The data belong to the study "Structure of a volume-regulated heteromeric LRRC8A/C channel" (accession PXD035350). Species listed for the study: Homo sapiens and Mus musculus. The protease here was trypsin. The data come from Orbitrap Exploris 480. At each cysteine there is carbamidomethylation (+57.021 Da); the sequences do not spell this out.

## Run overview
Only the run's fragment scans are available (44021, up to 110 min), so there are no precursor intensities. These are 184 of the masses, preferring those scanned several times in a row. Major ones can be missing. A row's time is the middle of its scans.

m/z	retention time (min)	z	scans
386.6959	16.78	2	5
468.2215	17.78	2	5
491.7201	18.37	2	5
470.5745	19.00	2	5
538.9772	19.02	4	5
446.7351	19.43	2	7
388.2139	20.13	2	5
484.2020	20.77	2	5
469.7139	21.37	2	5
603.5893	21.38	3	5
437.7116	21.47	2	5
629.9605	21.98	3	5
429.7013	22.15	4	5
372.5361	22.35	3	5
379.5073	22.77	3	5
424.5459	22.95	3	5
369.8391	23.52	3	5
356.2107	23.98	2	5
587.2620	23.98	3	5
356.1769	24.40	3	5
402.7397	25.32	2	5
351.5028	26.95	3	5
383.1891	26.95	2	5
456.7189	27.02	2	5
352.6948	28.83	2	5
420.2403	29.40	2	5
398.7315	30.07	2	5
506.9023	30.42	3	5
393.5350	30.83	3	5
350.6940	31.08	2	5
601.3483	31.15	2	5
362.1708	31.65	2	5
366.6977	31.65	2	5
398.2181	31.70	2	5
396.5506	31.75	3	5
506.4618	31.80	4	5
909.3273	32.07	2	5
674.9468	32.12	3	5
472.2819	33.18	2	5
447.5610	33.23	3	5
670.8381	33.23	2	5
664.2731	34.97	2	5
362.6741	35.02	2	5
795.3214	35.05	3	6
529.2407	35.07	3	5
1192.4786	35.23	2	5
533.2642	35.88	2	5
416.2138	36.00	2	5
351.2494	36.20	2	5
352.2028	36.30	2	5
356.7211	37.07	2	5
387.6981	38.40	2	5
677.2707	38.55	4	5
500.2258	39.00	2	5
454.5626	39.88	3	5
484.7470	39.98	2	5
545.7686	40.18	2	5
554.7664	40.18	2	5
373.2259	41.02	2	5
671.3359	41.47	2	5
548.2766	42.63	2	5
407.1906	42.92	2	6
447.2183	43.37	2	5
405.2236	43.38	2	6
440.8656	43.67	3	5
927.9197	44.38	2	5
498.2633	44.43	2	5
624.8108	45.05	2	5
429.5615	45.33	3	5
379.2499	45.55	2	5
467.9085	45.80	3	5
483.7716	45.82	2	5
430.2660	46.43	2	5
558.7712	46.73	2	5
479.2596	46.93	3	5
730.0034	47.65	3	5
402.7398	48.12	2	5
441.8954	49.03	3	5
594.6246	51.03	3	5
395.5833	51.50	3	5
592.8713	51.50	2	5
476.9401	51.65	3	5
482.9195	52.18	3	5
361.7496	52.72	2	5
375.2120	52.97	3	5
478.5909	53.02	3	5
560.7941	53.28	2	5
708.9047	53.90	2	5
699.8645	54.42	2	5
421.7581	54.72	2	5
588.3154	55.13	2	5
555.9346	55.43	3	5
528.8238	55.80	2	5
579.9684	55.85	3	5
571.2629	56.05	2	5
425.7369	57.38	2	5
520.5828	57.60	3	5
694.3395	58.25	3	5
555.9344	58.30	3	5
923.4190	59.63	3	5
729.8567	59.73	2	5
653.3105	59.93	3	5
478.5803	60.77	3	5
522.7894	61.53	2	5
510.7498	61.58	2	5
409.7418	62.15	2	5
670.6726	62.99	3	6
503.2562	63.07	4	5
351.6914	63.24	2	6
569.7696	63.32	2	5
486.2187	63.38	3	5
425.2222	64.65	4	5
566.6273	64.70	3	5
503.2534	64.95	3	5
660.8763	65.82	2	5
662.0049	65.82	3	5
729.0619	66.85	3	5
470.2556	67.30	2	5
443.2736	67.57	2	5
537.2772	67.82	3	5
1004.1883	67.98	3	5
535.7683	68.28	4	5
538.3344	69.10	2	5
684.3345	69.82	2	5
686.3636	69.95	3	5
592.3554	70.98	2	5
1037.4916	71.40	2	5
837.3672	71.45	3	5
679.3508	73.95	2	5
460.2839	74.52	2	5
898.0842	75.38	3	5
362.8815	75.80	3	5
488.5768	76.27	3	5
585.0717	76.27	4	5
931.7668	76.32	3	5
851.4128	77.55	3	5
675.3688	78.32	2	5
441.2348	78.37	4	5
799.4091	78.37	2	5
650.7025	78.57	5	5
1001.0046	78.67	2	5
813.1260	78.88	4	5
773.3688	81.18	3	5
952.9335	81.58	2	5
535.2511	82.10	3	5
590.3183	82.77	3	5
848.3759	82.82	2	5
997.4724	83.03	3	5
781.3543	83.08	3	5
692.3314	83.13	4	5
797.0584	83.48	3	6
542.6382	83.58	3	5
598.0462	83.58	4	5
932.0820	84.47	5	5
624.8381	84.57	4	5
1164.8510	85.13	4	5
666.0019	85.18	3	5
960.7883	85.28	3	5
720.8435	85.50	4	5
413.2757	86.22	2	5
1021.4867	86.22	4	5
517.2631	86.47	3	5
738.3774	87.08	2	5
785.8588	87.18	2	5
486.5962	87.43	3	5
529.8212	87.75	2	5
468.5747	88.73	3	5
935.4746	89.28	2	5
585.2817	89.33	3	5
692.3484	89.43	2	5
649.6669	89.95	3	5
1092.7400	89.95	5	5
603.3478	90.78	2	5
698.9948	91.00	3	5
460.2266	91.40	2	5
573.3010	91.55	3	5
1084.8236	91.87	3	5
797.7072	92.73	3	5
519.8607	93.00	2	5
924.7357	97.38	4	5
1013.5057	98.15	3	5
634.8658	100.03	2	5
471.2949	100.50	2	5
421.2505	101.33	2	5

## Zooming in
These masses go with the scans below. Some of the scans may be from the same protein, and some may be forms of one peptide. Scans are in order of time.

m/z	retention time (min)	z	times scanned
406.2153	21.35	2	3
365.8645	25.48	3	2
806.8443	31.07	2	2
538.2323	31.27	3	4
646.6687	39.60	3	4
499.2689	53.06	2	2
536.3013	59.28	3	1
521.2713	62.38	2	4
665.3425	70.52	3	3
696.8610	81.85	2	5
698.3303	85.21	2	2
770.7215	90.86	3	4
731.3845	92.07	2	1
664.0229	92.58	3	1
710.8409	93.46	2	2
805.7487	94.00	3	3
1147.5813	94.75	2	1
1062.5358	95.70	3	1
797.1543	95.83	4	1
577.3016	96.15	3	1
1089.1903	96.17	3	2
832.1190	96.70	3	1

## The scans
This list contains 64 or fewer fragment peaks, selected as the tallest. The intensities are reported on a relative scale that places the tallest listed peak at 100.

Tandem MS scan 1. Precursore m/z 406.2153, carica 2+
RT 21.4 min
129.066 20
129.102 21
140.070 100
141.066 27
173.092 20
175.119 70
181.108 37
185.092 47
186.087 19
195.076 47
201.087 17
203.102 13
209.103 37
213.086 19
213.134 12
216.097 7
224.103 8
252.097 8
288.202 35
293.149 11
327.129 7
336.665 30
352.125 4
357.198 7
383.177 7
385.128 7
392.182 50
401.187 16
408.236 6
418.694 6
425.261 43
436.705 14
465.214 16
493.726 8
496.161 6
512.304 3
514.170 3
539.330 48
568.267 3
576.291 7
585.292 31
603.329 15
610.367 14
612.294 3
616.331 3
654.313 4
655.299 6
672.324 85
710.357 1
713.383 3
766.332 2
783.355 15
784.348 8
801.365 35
Leading candidate: HAPAM(ox)LR (85%) / none of these (15%)
Annotated peaks: 175.119 (y1) | 181.108 (a2) | 209.103 (b2) | 288.202 (y2) | 539.330 (y5-CH4SO) | 603.329 (y5) | 610.367 (y6-CH4SO)
Probable co-eluting peptide: ETGGAESCHIR [z=3] - 425.261 (y3) | 585.292 (y4) | 672.324 (y5) | 801.365 (y6)

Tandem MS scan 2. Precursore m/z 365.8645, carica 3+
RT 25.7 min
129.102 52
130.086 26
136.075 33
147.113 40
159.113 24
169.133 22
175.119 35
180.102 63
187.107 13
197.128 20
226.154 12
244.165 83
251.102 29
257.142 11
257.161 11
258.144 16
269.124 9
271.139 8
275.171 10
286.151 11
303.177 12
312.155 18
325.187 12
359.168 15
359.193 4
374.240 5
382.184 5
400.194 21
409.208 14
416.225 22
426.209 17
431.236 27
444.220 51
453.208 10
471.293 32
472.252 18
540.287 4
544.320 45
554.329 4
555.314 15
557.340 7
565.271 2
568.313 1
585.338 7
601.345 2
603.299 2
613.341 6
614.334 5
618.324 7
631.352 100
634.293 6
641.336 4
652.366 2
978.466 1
Leading candidate: ERGTPPVDPK (99%)
Annotated peaks: 129.102 (y1-H2O) | 130.086 (y1-NH3) | 147.113 (y1) | 180.102 (y3++) | 226.154 (y2-H2O) | 244.165 (y2) | 269.124 (b2-NH3) | 271.139 (b5++) | 286.151 (b2) | 312.155 (int(PVD)) | 359.193 (y3) | 409.208 (int(PPVD)) | 416.225 (a4) | 426.209 (b4-H2O) | 444.220 (b4) | 555.314 (y5) | 652.366 (y6)

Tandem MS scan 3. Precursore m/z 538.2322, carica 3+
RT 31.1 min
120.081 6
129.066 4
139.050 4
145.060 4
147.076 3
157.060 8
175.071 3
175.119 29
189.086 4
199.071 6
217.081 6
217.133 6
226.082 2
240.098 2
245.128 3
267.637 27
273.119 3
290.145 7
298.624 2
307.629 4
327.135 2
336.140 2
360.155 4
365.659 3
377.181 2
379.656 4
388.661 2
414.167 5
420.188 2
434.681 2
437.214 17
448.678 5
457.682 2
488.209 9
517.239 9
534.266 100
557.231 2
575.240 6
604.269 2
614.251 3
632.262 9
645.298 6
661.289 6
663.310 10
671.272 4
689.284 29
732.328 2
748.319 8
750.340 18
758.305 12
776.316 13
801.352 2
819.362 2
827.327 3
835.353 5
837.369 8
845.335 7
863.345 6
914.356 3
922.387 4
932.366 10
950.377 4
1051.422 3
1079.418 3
Leading candidate: ERSDSGGSSSEPFDR (99%)
Annotated peaks: 120.081 (immonium F) | 145.060 (int(SG)) | 147.076 (int(SS-CO)) | 157.060 (int(SS-H2O)) | 175.071 (int(SS)) | 175.119 (y1) | 189.086 (int(SE-CO)) | 199.071 (int(SE-H2O)) | 217.081 (int(SE)) | 217.133 (int(PF-CO)) | 245.128 (int(PF)) | 267.637 (y4++) | 273.119 (y2-NH3) | 290.145 (y2) | 307.629 (b6-H2O++) | 336.140 (b7-H2O++) | 360.155 (int(PFD)) | 379.656 (b8-H2O++) | 388.661 (b8++) | 420.188 (y3-NH3) | 437.214 (y3) | 488.209 (b4) | 517.239 (y4-NH3) | 534.266 (y4) | 557.231 (b5-H2O) | 575.240 (b5) | 604.269 (a6) | 614.251 (b6-H2O) | 632.262 (b6) | 645.298 (y5-H2O) | 661.289 (a7) | 663.310 (y5) | 671.272 (b7-H2O) | 689.284 (b7) | 732.328 (y6-H2O) | 748.319 (a8) | 750.340 (y6) | 758.305 (b8-H2O) | 776.316 (b8) | 819.362 (y7-H2O) | 835.353 (a9) | 837.369 (y7) | 845.335 (b9-H2O) | 863.345 (b9) | 922.387 (a10) | 932.366 (b10-H2O) | 950.377 (b10) | 1051.422 (a11) | 1079.418 (b11)

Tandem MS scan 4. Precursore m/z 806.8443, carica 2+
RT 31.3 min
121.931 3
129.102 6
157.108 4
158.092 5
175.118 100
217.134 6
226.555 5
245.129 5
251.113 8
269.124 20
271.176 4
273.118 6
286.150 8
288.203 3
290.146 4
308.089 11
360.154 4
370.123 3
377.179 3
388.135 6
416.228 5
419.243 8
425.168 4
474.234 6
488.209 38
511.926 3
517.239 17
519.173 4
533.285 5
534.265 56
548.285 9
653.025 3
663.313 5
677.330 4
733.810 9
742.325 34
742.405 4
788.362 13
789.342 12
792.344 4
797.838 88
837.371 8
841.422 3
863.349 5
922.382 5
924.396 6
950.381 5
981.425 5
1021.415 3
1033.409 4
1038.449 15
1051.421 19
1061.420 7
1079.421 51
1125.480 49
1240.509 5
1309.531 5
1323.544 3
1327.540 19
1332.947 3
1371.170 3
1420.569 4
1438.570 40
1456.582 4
Same neutral mass as scan 3, at another charge and at about the same time. Recurring here: scan 3's b9, b10, b11, y1, y2, y4, y5 and y7.
Leading candidate: ERSDSGGSSSEPFDR (99%)
Annotated peaks: 157.108 (y1-H2O) | 158.092 (y1-NH3) | 175.118 (y1) | 217.134 (int(PF-CO)) | 245.129 (int(PF)) | 269.124 (b2-NH3) | 273.118 (y2-NH3) | 286.150 (b2) | 290.146 (y2) | 360.154 (int(PFD)) | 488.209 (b4) | 517.239 (y4-NH3) | 534.265 (y4) | 663.313 (y5) | 733.810 (y14-NH3++) | 742.325 (y14++) | 797.838 (prec-H2O++) | 837.371 (y7) | 863.349 (b9) | 922.382 (a10) | 924.396 (y8) | 950.381 (b10) | 981.425 (y9) | 1021.415 (y10-NH3) | 1038.449 (y10) | 1051.421 (a11) | 1061.420 (b11-H2O) | 1079.421 (b11) | 1125.480 (y11) | 1240.509 (y12) | 1309.531 (y13-H2O) | 1323.544 (b13) | 1327.540 (y13) | 1420.569 (b14-H2O) | 1438.570 (b14)

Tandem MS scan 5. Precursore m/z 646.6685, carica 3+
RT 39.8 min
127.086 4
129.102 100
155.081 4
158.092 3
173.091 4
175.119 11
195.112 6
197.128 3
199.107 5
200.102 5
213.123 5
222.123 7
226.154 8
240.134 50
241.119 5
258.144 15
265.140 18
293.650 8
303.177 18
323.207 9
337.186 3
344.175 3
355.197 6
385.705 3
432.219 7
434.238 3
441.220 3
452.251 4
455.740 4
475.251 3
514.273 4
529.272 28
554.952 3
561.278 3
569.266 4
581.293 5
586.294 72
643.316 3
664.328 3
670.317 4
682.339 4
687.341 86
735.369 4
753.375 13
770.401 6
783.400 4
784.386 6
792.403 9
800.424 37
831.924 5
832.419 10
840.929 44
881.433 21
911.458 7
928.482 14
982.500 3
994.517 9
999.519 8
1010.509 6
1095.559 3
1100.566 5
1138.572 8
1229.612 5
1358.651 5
Leading candidate: KEPPKEETAQLTGPEAGR (99%)
Annotated peaks: 127.086 (int(GP-CO)) | 155.081 (int(GP)) | 158.092 (y1-NH3) | 173.091 (int(TA)) | 175.119 (y1) | 195.112 (int(PP)) | 200.102 (int(AQ)) | 226.154 (int(PK)) | 240.134 (b2-H2O) | 241.119 (b2-NH3) | 258.144 (b2) | 265.140 (y5++) | 293.650 (y6++) | 303.177 (y3) | 323.207 (int(PPK)) | 337.186 (b3-H2O) | 344.175 (y7++) | 355.197 (b3) | 432.219 (y4) | 434.238 (b4-H2O) | 452.251 (b4) | 455.740 (y9-H2O++) | 529.272 (y5) | 561.278 (b10-NH3++) | 569.266 (y6-NH3) | 581.293 (int(PPKEE)) | 586.294 (y6) | 670.317 (y7-NH3) | 682.339 (int(PPKEET)) | 687.341 (y7) | 735.369 (y14-NH3++) | 783.400 (y8-NH3) | 792.403 (y15++) | 800.424 (y8) | 831.924 (y16-H2O++) | 832.419 (y16-NH3++) | 840.929 (y16++) | 911.458 (y9-NH3) | 928.482 (y9) | 982.500 (y10-NH3) | 999.519 (y10) | 1010.509 (b9) | 1100.566 (y11) | 1138.572 (b10) | 1229.612 (y12) | 1358.651 (y13)

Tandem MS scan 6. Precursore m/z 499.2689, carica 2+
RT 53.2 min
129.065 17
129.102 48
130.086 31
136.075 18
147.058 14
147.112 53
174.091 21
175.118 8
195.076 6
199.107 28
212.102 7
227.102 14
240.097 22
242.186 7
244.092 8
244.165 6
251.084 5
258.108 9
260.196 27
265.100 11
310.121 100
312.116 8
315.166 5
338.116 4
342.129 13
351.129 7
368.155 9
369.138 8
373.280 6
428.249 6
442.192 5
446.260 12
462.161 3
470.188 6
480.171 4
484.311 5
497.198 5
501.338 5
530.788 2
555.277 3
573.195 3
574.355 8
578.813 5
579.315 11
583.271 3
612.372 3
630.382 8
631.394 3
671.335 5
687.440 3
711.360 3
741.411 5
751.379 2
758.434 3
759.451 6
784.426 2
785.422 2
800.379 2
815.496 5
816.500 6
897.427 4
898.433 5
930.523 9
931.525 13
Leading candidate: (pyro)-QQQEQLLK (99%)
Annotated peaks: 129.102 (y1-H2O) | 130.086 (y1-NH3) | 147.112 (y1) | 212.102 (a2) | 240.097 (b2) | 242.186 (y2-H2O) | 260.196 (y2) | 351.129 (b3-NH3) | 368.155 (b3) | 373.280 (y3) | 480.171 (b4-NH3) | 484.311 (y4-NH3) | 497.198 (b4) | 501.338 (y4) | 612.372 (y5-H2O) | 630.382 (y5) | 741.411 (y6-NH3) | 758.434 (y6)

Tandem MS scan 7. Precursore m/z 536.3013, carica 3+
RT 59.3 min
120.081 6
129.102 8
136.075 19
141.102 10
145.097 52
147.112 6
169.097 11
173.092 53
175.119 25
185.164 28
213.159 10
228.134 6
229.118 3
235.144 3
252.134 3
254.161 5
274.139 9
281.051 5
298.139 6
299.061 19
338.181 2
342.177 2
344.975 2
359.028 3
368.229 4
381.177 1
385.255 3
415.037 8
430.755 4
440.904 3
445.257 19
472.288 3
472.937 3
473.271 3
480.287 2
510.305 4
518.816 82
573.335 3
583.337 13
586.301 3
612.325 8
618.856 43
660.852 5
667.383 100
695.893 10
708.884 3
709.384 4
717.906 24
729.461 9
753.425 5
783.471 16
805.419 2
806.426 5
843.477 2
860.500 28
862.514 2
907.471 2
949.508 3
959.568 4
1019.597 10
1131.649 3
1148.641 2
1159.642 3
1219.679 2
Leading candidate: TATPAEPRPLTSPLR (99%)
Annotated peaks: 141.102 (int(PA-CO)) | 145.097 (a2) | 169.097 (int(PA)) | 173.092 (b2) | 175.119 (y1) | 228.134 (y4-NH3++) | 254.161 (int(PR)) | 274.139 (b3) | 298.139 (int(PAE)) | 368.229 (y3-NH3) | 385.255 (y3) | 445.257 (y12+++) | 472.288 (y4) | 510.305 (y9-NH3++) | 518.816 (y9++) | 573.335 (y5) | 583.337 (y10++) | 618.856 (y11++) | 667.383 (y12++) | 717.906 (y13++) | 753.425 (y14++) | 783.471 (y7) | 1019.597 (y9-NH3) | 1148.641 (y10-NH3) | 1219.679 (y11-NH3)

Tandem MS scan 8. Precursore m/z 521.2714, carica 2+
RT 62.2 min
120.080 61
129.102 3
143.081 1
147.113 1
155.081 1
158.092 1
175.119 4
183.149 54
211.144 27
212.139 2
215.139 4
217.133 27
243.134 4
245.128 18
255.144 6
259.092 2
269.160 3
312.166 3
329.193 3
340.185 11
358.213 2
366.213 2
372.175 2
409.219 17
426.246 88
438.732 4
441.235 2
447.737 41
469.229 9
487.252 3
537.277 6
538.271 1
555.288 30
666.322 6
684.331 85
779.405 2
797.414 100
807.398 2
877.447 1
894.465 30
Leading candidate: FPLEEPGPR (99%)
Annotated peaks: 120.080 (immonium F) | 155.081 (int(PG)) | 158.092 (y1-NH3) | 175.119 (y1) | 183.149 (int(PL-CO)) | 211.144 (int(PL)) | 215.139 (int(LE-CO)) | 217.133 (a2) | 243.134 (int(LE)) | 245.128 (b2) | 255.144 (y2-NH3) | 259.092 (int(EE)) | 312.166 (y3-NH3) | 329.193 (y3) | 340.185 (int(PLE)) | 358.213 (b3) | 372.175 (int(LEE)) | 409.219 (y4-NH3) | 426.246 (y4) | 438.732 (y8-H2O++) | 447.737 (y8++) | 469.229 (int(PLEE)) | 487.252 (b4) | 537.277 (y5-H2O) | 555.288 (y5) | 666.322 (y6-H2O) | 684.331 (y6) | 779.405 (y7-H2O) | 797.414 (y7) | 877.447 (y8-NH3) | 894.465 (y8)

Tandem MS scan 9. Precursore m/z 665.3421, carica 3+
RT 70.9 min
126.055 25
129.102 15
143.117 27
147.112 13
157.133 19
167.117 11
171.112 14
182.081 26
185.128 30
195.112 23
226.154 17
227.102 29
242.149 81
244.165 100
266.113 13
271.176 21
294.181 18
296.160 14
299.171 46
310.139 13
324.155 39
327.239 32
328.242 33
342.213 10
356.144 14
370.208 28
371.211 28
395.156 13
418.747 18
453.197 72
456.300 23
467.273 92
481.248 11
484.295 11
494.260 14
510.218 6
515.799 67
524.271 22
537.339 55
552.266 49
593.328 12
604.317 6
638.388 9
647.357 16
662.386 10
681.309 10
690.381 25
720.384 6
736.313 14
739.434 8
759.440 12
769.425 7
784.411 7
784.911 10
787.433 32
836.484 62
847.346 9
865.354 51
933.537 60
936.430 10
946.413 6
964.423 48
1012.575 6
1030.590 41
Leading candidate: EGPEPPEEVPPPTTPPVPK (99%)
Annotated peaks: 129.102 (y1-H2O) | 147.112 (y1) | 167.117 (int(PP-CO)) | 195.112 (int(PP)) | 226.154 (y2-H2O) | 227.102 (int(PE)) | 244.165 (y2) | 266.113 (b3-H2O) | 294.181 (int(VPP)) | 296.160 (int(PPT)) | 324.155 (int(PEP)) | 356.144 (int(PEE)) | 395.156 (b4-H2O) | 418.747 (y8++) | 453.197 (int(EPPE)) | 467.273 (y9++) | 494.260 (int(PPPTT)) | 510.218 (b5) | 515.799 (y10++) | 537.339 (y5) | 552.266 (int(PPEEV)) | 593.328 (int(PTTPPV)) | 638.388 (y6) | 736.313 (b7) | 739.434 (y7) | 836.484 (y8) | 847.346 (b8-H2O) | 865.354 (b8) | 933.537 (y9) | 936.430 (a9) | 946.413 (b9-H2O) | 964.423 (b9) | 1012.575 (y10-H2O) | 1030.590 (y10)

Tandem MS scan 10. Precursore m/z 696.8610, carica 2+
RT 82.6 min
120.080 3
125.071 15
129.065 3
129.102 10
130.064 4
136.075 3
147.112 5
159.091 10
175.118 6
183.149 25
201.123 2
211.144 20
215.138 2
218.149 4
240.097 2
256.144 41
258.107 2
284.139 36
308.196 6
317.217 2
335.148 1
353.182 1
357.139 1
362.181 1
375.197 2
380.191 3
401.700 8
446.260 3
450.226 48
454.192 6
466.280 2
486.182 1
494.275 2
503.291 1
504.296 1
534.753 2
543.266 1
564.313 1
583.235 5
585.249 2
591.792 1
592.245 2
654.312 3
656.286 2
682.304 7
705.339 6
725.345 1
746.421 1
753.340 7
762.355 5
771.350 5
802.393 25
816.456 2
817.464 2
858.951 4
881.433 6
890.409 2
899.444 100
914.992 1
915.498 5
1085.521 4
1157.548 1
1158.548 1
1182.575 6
Leading candidate: PLPWPPGSDEVAK (99%)
Annotated peaks: 129.102 (y1-H2O) | 147.112 (y1) | 159.091 (immonium W) | 183.149 (a2) | 201.123 (y2-NH3) | 211.144 (b2) | 218.149 (y2) | 256.144 (int(PW-CO)) | 284.139 (int(PW)) | 308.196 (b3) | 317.217 (y3) | 357.139 (int(PGSD)) | 401.700 (y8++) | 446.260 (y4) | 450.226 (y9++) | 454.192 (int(PPGSD)) | 466.280 (a4) | 486.182 (int(PGSDE)) | 494.275 (b4) | 534.753 (y10-NH3++) | 543.266 (y10++) | 583.235 (int(PPGSDE)) | 585.249 (int(PGSDEV)) | 591.792 (y11++) | 705.339 (y7) | 802.393 (y8) | 881.433 (y9-H2O) | 899.444 (y9) | 1085.521 (y10) | 1182.575 (y11)

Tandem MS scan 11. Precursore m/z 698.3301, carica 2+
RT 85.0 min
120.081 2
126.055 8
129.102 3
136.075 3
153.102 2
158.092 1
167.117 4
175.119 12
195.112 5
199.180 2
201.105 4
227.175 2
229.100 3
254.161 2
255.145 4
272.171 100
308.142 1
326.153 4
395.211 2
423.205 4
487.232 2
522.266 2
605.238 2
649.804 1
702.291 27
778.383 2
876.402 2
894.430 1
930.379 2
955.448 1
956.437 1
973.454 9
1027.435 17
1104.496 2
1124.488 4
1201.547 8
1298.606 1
Leading candidate: PPPMPPMNFDPR (99%)
Annotated peaks: 120.081 (immonium F) | 158.092 (y1-NH3) | 167.117 (a2) | 175.119 (y1) | 195.112 (b2) | 201.105 (int(PM-CO)) | 229.100 (int(PM)) | 254.161 (y2-H2O) | 255.145 (y2-NH3) | 272.171 (y2) | 326.153 (int(PPM)) | 395.211 (a4) | 423.205 (b4) | 487.232 (y8++) | 605.238 (int(PMNFD)) | 649.804 (y11++) | 702.291 (int(PPMNFD)) | 876.402 (y7) | 955.448 (y8-H2O) | 973.454 (y8) | 1104.496 (y9) | 1124.488 (b10) | 1201.547 (y10) | 1298.606 (y11)

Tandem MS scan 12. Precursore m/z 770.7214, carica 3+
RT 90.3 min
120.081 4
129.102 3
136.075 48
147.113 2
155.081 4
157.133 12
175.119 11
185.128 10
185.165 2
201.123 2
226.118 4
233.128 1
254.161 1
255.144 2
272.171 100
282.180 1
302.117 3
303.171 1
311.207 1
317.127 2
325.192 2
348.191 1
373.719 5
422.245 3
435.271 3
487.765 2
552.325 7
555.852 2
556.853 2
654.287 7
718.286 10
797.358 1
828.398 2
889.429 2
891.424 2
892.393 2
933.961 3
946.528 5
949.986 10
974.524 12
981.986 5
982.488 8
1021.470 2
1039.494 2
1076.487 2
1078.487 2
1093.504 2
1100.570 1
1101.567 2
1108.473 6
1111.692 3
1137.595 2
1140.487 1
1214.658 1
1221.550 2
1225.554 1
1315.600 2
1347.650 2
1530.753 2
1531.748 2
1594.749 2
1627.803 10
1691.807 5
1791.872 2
Leading candidate: ALYPGALGRPPPMPPM(ox)NFDPR (80%) / ALYPGALGRPPPM(ox)PPMNFDPR (10%)
Same sequence; the site is what is uncertain.
Annotated peaks (best match): 120.081 (immonium F) | 136.075 (immonium Y) | 155.081 (int(PG)) | 157.133 (a2) | 175.119 (y1) | 185.128 (b2) | 226.118 (int(PGA)) | 254.161 (y2-H2O) | 255.144 (y2-NH3) | 272.171 (y2) | 348.191 (b3) | 552.325 (int(PGALGR)) | 718.286 (int(PPM(ox)NFD)) | 828.398 (y7-CH4SO) | 892.393 (y7) | 949.986 (y18-CH4SO++) | 981.986 (y18++) | 982.488 (y18++ iso1) | 1347.650 (y12-CH4SO) | 1791.872 (y16-NH3)

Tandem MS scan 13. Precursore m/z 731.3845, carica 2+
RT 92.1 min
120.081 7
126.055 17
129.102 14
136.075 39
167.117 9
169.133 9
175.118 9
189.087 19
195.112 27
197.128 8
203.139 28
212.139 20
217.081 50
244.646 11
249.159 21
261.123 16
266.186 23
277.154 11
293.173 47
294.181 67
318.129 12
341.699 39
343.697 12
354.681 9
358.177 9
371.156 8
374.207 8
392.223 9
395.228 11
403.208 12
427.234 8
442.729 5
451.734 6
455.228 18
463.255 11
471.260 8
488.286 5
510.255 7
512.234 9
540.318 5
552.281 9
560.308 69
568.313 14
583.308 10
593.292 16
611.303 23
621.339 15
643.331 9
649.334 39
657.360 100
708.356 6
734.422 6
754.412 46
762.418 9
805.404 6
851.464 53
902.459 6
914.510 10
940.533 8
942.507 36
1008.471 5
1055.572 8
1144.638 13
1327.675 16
Leading candidate: SETPPVPPPPPYLA (99%)
Annotated peaks: 136.075 (immonium Y) | 167.117 (int(PP-CO)) | 169.133 (int(PV-CO)) | 189.087 (a2) | 195.112 (int(PP)) | 197.128 (int(PV)) | 203.139 (y2) | 217.081 (b2) | 249.159 (int(YL-CO)) | 261.123 (int(PY)) | 277.154 (int(YL)) | 294.181 (int(PPV)) | 318.129 (b3) | 358.177 (int(PPY)) | 374.207 (int(PYL)) | 395.228 (int(TPPV)) | 455.228 (int(PPPY)) | 463.255 (y4) | 471.260 (int(PPYL)) | 488.286 (int(PPVPP)) | 512.234 (b5) | 552.281 (int(PPPPY)) | 560.308 (y5) | 568.313 (int(PPPYL)) | 583.308 (a6) | 593.292 (b6-H2O) | 611.303 (b6) | 649.334 (int(PPPPPY)) | 657.360 (y6) | 708.356 (b7) | 754.412 (y7) | 805.404 (b8) | 851.464 (y8) | 902.459 (b9) | 1144.638 (y11)

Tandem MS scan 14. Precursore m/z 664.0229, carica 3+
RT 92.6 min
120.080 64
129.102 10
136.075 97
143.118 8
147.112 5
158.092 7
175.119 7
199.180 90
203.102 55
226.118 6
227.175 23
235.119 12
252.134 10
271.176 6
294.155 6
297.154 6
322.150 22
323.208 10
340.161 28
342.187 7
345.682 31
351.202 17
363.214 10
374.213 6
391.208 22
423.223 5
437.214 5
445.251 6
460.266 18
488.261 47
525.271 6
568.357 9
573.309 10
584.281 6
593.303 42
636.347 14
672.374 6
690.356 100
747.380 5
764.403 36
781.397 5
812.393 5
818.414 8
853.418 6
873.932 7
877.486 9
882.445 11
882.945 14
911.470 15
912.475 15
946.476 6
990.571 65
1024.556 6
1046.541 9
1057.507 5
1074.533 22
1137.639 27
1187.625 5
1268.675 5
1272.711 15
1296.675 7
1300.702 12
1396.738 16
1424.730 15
Leading candidate: LLQGRPPLDFYPPGVHPS (99%)
Annotated peaks: 120.080 (immonium F) | 136.075 (immonium Y) | 199.180 (a2) | 203.102 (y2) | 227.175 (b2) | 235.119 (int(HP)) | 252.134 (int(PPG)) | 294.155 (int(GVH)) | 297.154 (y6++) | 322.150 (y3-H2O) | 340.161 (y3) | 342.187 (int(QGR)) | 345.682 (y7++) | 351.202 (int(PPGV)) | 391.208 (int(PGVH)) | 423.223 (int(PPLD)) | 488.261 (int(PPGVH)) | 568.357 (b5) | 593.303 (y6) | 690.356 (y7) | 781.397 (y14-NH3++) | 818.414 (y15++) | 853.418 (y8) | 873.932 (y16-NH3++) | 882.445 (y16++) | 882.945 (y16++ iso1) | 990.571 (b9) | 1137.639 (b10) | 1272.711 (a11) | 1300.702 (b11)

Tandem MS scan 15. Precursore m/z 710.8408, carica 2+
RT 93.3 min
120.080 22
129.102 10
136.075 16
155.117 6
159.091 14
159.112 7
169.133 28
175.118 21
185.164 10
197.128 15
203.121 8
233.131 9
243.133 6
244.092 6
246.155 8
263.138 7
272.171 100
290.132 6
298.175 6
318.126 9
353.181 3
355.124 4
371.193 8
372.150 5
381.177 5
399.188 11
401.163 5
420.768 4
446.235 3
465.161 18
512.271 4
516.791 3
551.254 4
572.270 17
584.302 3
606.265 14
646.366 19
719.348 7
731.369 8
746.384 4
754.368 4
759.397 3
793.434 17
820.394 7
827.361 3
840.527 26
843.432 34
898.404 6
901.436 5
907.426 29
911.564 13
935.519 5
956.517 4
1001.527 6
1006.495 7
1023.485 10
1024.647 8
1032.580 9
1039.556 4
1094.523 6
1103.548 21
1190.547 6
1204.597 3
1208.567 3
Leading candidate: WMM(ox)IPPYVDPR (99%)
Annotated peaks: 136.075 (immonium Y) | 159.091 (immonium W) | 175.118 (y1) | 272.171 (y2) | 290.132 (a2) | 318.126 (b2) | 401.163 (b3-CH4SO) | 465.161 (b3) | 572.270 (int(PPYVD)) | 746.384 (y6) | 843.432 (y7) | 956.517 (y8) | 1039.556 (y9-CH4SO) | 1103.548 (y9)

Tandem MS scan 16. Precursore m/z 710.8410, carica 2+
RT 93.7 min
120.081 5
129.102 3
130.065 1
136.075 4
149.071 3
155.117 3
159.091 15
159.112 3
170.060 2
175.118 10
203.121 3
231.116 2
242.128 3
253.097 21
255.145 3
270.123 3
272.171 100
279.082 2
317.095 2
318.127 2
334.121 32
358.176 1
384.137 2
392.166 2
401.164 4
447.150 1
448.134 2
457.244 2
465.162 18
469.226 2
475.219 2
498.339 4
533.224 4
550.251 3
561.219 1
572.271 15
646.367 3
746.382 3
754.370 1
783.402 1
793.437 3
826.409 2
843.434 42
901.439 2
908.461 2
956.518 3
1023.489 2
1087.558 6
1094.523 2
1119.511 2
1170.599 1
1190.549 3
The same precursor as scan 15 and at about the same time. A modification may sit on another residue here, which would move the fragments between the two sites. Shared peaks include scan 15's b3, y1, y2, y6, y7 and y8.
Leading candidate: WM(ox)MIPPYVDPR (99%)
Annotated peaks: 136.075 (immonium Y) | 159.091 (immonium W) | 175.118 (y1) | 255.145 (y2-NH3) | 270.123 (b2-CH4SO) | 272.171 (y2) | 279.082 (int(M(ox)M)) | 334.121 (b2) | 358.176 (int(PPY)) | 392.166 (int(M(ox)MI)) | 401.164 (b3-CH4SO) | 447.150 (b3-H2O) | 457.244 (int(PPYV)) | 465.162 (b3) | 475.219 (int(PYVD)) | 572.271 (int(PPYVD)) | 746.382 (y6) | 826.409 (y7-NH3) | 843.434 (y7) | 956.518 (y8) | 1087.558 (y9) | 1170.599 (y10-CH4SO)

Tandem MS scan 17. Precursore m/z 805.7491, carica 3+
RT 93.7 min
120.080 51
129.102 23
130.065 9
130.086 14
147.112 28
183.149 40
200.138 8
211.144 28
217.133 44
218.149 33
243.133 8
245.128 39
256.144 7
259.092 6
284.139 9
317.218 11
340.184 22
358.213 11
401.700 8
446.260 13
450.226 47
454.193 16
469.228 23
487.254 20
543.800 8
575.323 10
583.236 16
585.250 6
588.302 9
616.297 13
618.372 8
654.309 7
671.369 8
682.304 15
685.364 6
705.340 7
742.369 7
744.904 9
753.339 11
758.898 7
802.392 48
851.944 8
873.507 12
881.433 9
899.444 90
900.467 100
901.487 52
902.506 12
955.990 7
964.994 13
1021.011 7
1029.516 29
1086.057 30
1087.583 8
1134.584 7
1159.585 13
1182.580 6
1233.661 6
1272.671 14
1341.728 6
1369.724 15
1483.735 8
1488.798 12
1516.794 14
Against scan 10, the neutral mass is about 1022.52 Da heavier. Recurring here: that scan's y3, y4, y7, y8, y8++, y9, y9++ and y11. Shifted by that mass: scan 10's b2 to 1233.661 (b11 here), b4 to 1516.794 (b13 here).
Leading candidate: FPLEEPGPRPLPWPPGSDEVAK (99%)
Annotated peaks: 120.080 (immonium F) | 129.102 (y1-H2O) | 130.086 (y1-NH3) | 147.112 (y1) | 183.149 (int(PL-CO)) | 200.138 (y2-H2O) | 211.144 (int(PL)) | 217.133 (a2) | 218.149 (y2) | 243.133 (int(LE)) | 245.128 (b2) | 256.144 (int(PW-CO)) | 259.092 (int(EE)) | 284.139 (int(PW)) | 317.218 (y3) | 340.184 (int(PLE)) | 358.213 (b3) | 401.700 (y8++) | 446.260 (y4) | 450.226 (y9++) | 454.193 (int(PPGSD)) | 469.228 (int(PLEE)) | 487.254 (b4) | 583.236 (int(PPGSDE)) | 585.250 (int(PGSDEV)) | 588.302 (a5) | 616.297 (b5) | 618.372 (int(PGPRPL)) | 705.340 (y7) | 758.898 (b13++) | 802.392 (y8) | 851.944 (y16++) | 881.433 (y9-H2O) | 899.444 (y9) | 900.467 (y17++) | 955.990 (y18-H2O++) | 964.994 (y18++) | 1021.011 (y19-NH3++) | 1029.516 (y19++) | 1086.057 (y20++) | 1134.584 (y21++) | 1182.580 (y11) | 1233.661 (b11) | 1488.798 (a13) | 1516.794 (b13)

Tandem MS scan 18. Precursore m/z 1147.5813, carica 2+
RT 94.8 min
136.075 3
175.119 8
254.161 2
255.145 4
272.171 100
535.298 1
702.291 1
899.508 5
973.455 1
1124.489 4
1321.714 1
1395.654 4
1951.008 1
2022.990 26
Against scan 11, this peptide measures about 898.50 Da heavier. Recurring here: scan 11's y1, y2 and y8. Moved by the same mass: that scan's b4 to 1321.714 (b13 here), b10 to 2022.990 (b19 here).
Leading candidate: ALYPGALGRPPPMPPMNFDPR (60%) / none of these (40%)
Annotated peaks: 136.075 (immonium Y) | 175.119 (y1) | 254.161 (y2-H2O) | 255.145 (y2-NH3) | 272.171 (y2) | 702.291 (int(PPMNFD)) | 899.508 (b9) | 973.455 (y8) | 1321.714 (b13) | 1395.654 (y12) | 2022.990 (b19)

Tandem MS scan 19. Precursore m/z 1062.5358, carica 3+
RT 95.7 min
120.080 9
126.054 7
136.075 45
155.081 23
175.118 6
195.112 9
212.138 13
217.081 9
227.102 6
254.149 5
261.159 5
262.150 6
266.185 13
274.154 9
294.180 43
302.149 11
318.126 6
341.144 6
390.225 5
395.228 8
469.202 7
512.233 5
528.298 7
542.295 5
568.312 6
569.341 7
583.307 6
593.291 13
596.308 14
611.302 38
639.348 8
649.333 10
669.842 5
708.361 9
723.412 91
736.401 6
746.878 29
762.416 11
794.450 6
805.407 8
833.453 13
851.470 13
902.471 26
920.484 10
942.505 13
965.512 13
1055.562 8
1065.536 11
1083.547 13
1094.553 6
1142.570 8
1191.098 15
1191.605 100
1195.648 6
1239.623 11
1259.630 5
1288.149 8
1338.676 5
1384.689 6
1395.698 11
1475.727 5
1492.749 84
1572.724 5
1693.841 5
Relative to scan 13, the neutral mass is about 1723.83 Da heavier. Recurring here: that scan's b2, b3, b5, b6, b7 and b8.
Leading candidate: SETPPVPPPPPYLASYPGFPENGAPGPPISR (99%)
Annotated peaks: 120.080 (immonium F) | 136.075 (immonium Y) | 155.081 (int(PG)) | 175.118 (y1) | 195.112 (int(PP)) | 217.081 (b2) | 227.102 (int(PE)) | 262.150 (y2) | 294.180 (int(PPV)) | 302.149 (int(PGF)) | 318.126 (b3) | 341.144 (int(PEN)) | 395.228 (int(TPPV)) | 469.202 (int(PENGA)) | 512.233 (b5) | 542.295 (int(PPYLA)) | 568.312 (int(PPPYL)) | 569.341 (y5) | 583.307 (a6) | 593.291 (b6-H2O) | 596.308 (y12++) | 611.302 (b6) | 639.348 (int(PPPYLA)) | 649.333 (int(PPPPPY)) | 669.842 (y13++) | 708.361 (b7) | 723.412 (y7) | 746.878 (y15++) | 794.450 (y8) | 805.407 (b8) | 833.453 (y9-H2O) | 851.470 (y9) | 965.512 (y10) | 1094.553 (y11) | 1142.570 (y22++) | 1191.098 (y23++) | 1191.605 (y12) | 1239.623 (y24++) | 1259.630 (b12) | 1288.149 (y25++) | 1338.676 (y13) | 1395.698 (y14) | 1475.727 (y15-NH3) | 1492.749 (y15) | 1693.841 (b16)

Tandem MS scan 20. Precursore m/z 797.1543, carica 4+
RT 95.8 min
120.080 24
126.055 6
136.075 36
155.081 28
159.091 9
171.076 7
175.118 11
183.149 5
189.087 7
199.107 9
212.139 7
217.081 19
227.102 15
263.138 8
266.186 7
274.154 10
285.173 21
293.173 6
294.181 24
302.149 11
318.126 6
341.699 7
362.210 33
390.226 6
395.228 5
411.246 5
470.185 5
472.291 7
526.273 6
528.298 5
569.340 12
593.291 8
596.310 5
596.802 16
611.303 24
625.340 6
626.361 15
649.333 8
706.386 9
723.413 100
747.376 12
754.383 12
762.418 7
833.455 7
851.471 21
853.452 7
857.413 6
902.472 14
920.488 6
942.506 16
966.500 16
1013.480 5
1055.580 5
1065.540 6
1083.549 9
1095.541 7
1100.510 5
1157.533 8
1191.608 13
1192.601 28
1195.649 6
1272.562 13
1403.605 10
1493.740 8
The same neutral mass as scan 19, at another charge and at about the same time. Shared peaks include that scan's b3, b6, y1, y5, y7, y9, y12 and y12++.
Leading candidate: SETPPVPPPPPYLASYPGFPENGAPGPPISR (90%)
Annotated peaks: 120.080 (immonium F) | 136.075 (immonium Y) | 155.081 (int(PG)) | 175.118 (y1) | 189.087 (a2) | 199.107 (int(TP)) | 217.081 (b2) | 227.102 (int(PE)) | 285.173 (y5++) | 294.181 (int(PPV)) | 302.149 (int(PGF)) | 318.126 (b3) | 362.210 (y7++) | 395.228 (int(TPPV)) | 472.291 (y4) | 569.340 (y5) | 593.291 (b6-H2O) | 596.310 (y12++) | 611.303 (b6) | 626.361 (y6) | 649.333 (int(PPPPPY)) | 706.386 (y7-NH3) | 723.413 (y7) | 833.455 (y9-H2O) | 851.471 (y9) | 1191.608 (y12)

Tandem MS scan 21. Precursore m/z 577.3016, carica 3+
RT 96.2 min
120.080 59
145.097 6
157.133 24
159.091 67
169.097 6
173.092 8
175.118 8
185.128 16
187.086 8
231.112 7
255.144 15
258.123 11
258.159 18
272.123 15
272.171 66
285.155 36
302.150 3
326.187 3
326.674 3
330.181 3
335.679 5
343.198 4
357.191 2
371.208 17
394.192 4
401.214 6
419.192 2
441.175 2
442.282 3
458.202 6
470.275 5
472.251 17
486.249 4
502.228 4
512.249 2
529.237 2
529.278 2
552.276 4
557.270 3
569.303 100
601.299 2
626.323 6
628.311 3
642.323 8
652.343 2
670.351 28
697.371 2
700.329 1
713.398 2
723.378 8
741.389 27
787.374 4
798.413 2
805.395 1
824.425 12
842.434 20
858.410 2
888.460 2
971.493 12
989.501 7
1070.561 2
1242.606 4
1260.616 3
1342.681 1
Leading candidate: LAWVGDVFTATPAEPR (99%)
Annotated peaks: 120.080 (immonium F) | 145.097 (int(TA-CO)) | 157.133 (a2) | 159.091 (immonium W) | 169.097 (int(PA)) | 173.092 (int(TA)) | 175.118 (y1) | 185.128 (b2) | 255.144 (y2-NH3) | 258.123 (int(AW)) | 272.123 (int(VGD)) | 272.171 (y2) | 285.155 (y5++) | 326.674 (y6-H2O++) | 335.679 (y6++) | 357.191 (int(AWV)) | 371.208 (b3) | 401.214 (y3) | 419.192 (int(GDVF)) | 442.282 (a4) | 458.202 (int(WVGD)) | 470.275 (b4) | 472.251 (y4) | 486.249 (y9-H2O++) | 552.276 (y5-NH3) | 569.303 (y5) | 642.323 (b6) | 652.343 (y6-H2O) | 670.351 (y6) | 713.398 (a7) | 723.378 (b7-H2O) | 741.389 (b7) | 824.425 (y8-H2O) | 842.434 (y8) | 888.460 (b8) | 971.493 (b9-H2O) | 989.501 (b9) | 1070.561 (y10-H2O) | 1242.606 (y12-H2O) | 1260.616 (y12)

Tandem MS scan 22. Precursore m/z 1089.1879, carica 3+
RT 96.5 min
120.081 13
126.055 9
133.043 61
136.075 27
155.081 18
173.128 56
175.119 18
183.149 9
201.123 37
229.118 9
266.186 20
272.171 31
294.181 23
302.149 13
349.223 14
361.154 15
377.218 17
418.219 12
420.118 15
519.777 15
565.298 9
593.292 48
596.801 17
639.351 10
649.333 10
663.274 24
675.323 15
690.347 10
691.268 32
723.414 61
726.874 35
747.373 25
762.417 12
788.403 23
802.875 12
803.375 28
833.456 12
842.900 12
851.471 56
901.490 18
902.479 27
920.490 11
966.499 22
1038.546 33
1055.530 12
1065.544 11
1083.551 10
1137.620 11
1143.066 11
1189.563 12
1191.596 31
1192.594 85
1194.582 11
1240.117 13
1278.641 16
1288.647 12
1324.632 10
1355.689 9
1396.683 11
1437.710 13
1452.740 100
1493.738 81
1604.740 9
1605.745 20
Leading candidate: S(ph)ETPPVPPPPPYLASYPGFPENGAPGPPISR (45%) / SET(ph)PPVPPPPPYLASYPGFPENGAPGPPISR (15%) / none of these (40%)
Same sequence; the site is what is uncertain.
Annotated peaks (best match): 120.081 (immonium F) | 136.075 (immonium Y) | 175.119 (y1) | 294.181 (int(PPV)) | 302.149 (int(PGF)) | 593.292 (b6-H3PO4) | 639.351 (int(PPPYLA)) | 649.333 (int(PPPPPY)) | 663.274 (a6) | 690.347 (b7-H3PO4) | 691.268 (b6) | 723.414 (y7) | 833.456 (y9-H2O) | 851.471 (y9)

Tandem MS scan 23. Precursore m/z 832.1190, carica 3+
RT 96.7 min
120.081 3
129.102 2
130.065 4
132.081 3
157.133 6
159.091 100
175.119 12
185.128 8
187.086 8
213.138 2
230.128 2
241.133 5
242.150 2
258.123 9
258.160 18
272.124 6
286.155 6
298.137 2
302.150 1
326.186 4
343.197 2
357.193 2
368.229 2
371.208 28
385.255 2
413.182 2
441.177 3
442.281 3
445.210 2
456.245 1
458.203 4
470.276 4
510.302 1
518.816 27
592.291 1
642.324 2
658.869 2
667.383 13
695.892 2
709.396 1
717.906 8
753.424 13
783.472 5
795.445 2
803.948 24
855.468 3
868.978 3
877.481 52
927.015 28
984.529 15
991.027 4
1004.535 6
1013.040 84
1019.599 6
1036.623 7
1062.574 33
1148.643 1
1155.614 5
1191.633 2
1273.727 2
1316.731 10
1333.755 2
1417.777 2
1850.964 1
Against scan 21, the neutral mass is about 764.45 Da heavier. Shared peaks include that scan's b2, b3, b4, b6 and y1. Shifted by that mass, divided by the ion's charge: that scan's y2 to 1036.623 (y9 here), y5 to 1333.755 (y12 here), y5++ to 667.383 (y12++ here), y6++ to 717.906 (y13++ here).
Leading candidate: LAWVGDVFTATPAEPRPLTSPLR (99%)
Annotated peaks: 120.081 (immonium F) | 157.133 (a2) | 159.091 (immonium W) | 175.119 (y1) | 185.128 (b2) | 230.128 (int(AW-CO)) | 258.123 (int(AW)) | 258.160 (int(WV-CO)) | 272.124 (int(VGD)) | 286.155 (int(WV)) | 298.137 (int(PAE)) | 357.193 (int(AWV)) | 368.229 (y3-NH3) | 371.208 (b3) | 385.255 (y3) | 442.281 (a4) | 458.203 (int(WVGD)) | 470.276 (b4) | 510.302 (y9-NH3++) | 518.816 (y9++) | 642.324 (b6) | 658.869 (y12-NH3++) | 667.383 (y12++) | 709.396 (y13-NH3++) | 717.906 (y13++) | 753.424 (y14++) | 783.472 (y7) | 803.948 (y15++) | 877.481 (y16++) | 927.015 (y17++) | 984.529 (y18++) | 1004.535 (y19-NH3++) | 1013.040 (y19++) | 1019.599 (y9-NH3) | 1036.623 (y9) | 1062.574 (y20++) | 1148.643 (y10-NH3) | 1155.614 (y21++) | 1316.731 (y12-NH3) | 1333.755 (y12) | 1417.777 (y13-NH3)

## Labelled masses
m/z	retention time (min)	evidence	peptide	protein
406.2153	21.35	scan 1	HAPAM(ox)LR	PRRC2A
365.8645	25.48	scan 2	ERGTPPVDPK	PRRC2A
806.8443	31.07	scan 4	ERSDSGGSSSEPFDR	PRRC2A
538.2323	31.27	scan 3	ERSDSGGSSSEPFDR	PRRC2A
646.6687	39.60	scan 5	KEPPKEETAQLTGPEAGR	PRRC2A
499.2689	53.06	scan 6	(pyro)-QQQEQLLK	PRRC2A
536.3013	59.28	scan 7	TATPAEPRPLTSPLR	PRRC2A
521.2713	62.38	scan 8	FPLEEPGPR	PRRC2A
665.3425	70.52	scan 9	EGPEPPEEVPPPTTPPVPK	PRRC2A
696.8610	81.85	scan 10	PLPWPPGSDEVAK	PRRC2A
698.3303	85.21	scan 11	PPPMPPMNFDPR	PRRC2A
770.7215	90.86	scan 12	ALYPGALGRPPPMPPM(ox)NFDPR (site uncertain)	PRRC2A
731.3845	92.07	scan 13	SETPPVPPPPPYLA	PRRC2A
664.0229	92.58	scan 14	LLQGRPPLDFYPPGVHPS	PRRC2A
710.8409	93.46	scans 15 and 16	WM(ox)MIPPYVDPR	PRRC2A
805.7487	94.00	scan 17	FPLEEPGPRPLPWPPGSDEVAK	PRRC2A
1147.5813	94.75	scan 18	ALYPGALGRPPPMPPMNFDPR (uncertain)	PRRC2A, if the peptide is right
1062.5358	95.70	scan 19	SETPPVPPPPPYLASYPGFPENGAPGPPISR	PRRC2A
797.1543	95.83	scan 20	SETPPVPPPPPYLASYPGFPENGAPGPPISR	PRRC2A
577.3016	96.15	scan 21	LAWVGDVFTATPAEPR	PRRC2A
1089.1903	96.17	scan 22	S(ph)ETPPVPPPPPYLASYPGFPENGAPGPPISR (only a guess)	PRRC2A, if the peptide is right
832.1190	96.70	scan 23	LAWVGDVFTATPAEPRPLTSPLR	PRRC2A

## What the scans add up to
- Scans 1, 2, 3, 4, 5, 6, 7, 8, 9, 10, 11, 12, 13, 14, 15, 16, 17, 19, 20, 21 and 23: 18 peptides of Protein PRRC2A (PRRC2A, P48634). These scans cover residues 597-615, 650-657, 702-751, 757-811, 823-875 and 883-900 of its 2157 residues. Scans 18 and 22 may belong here too.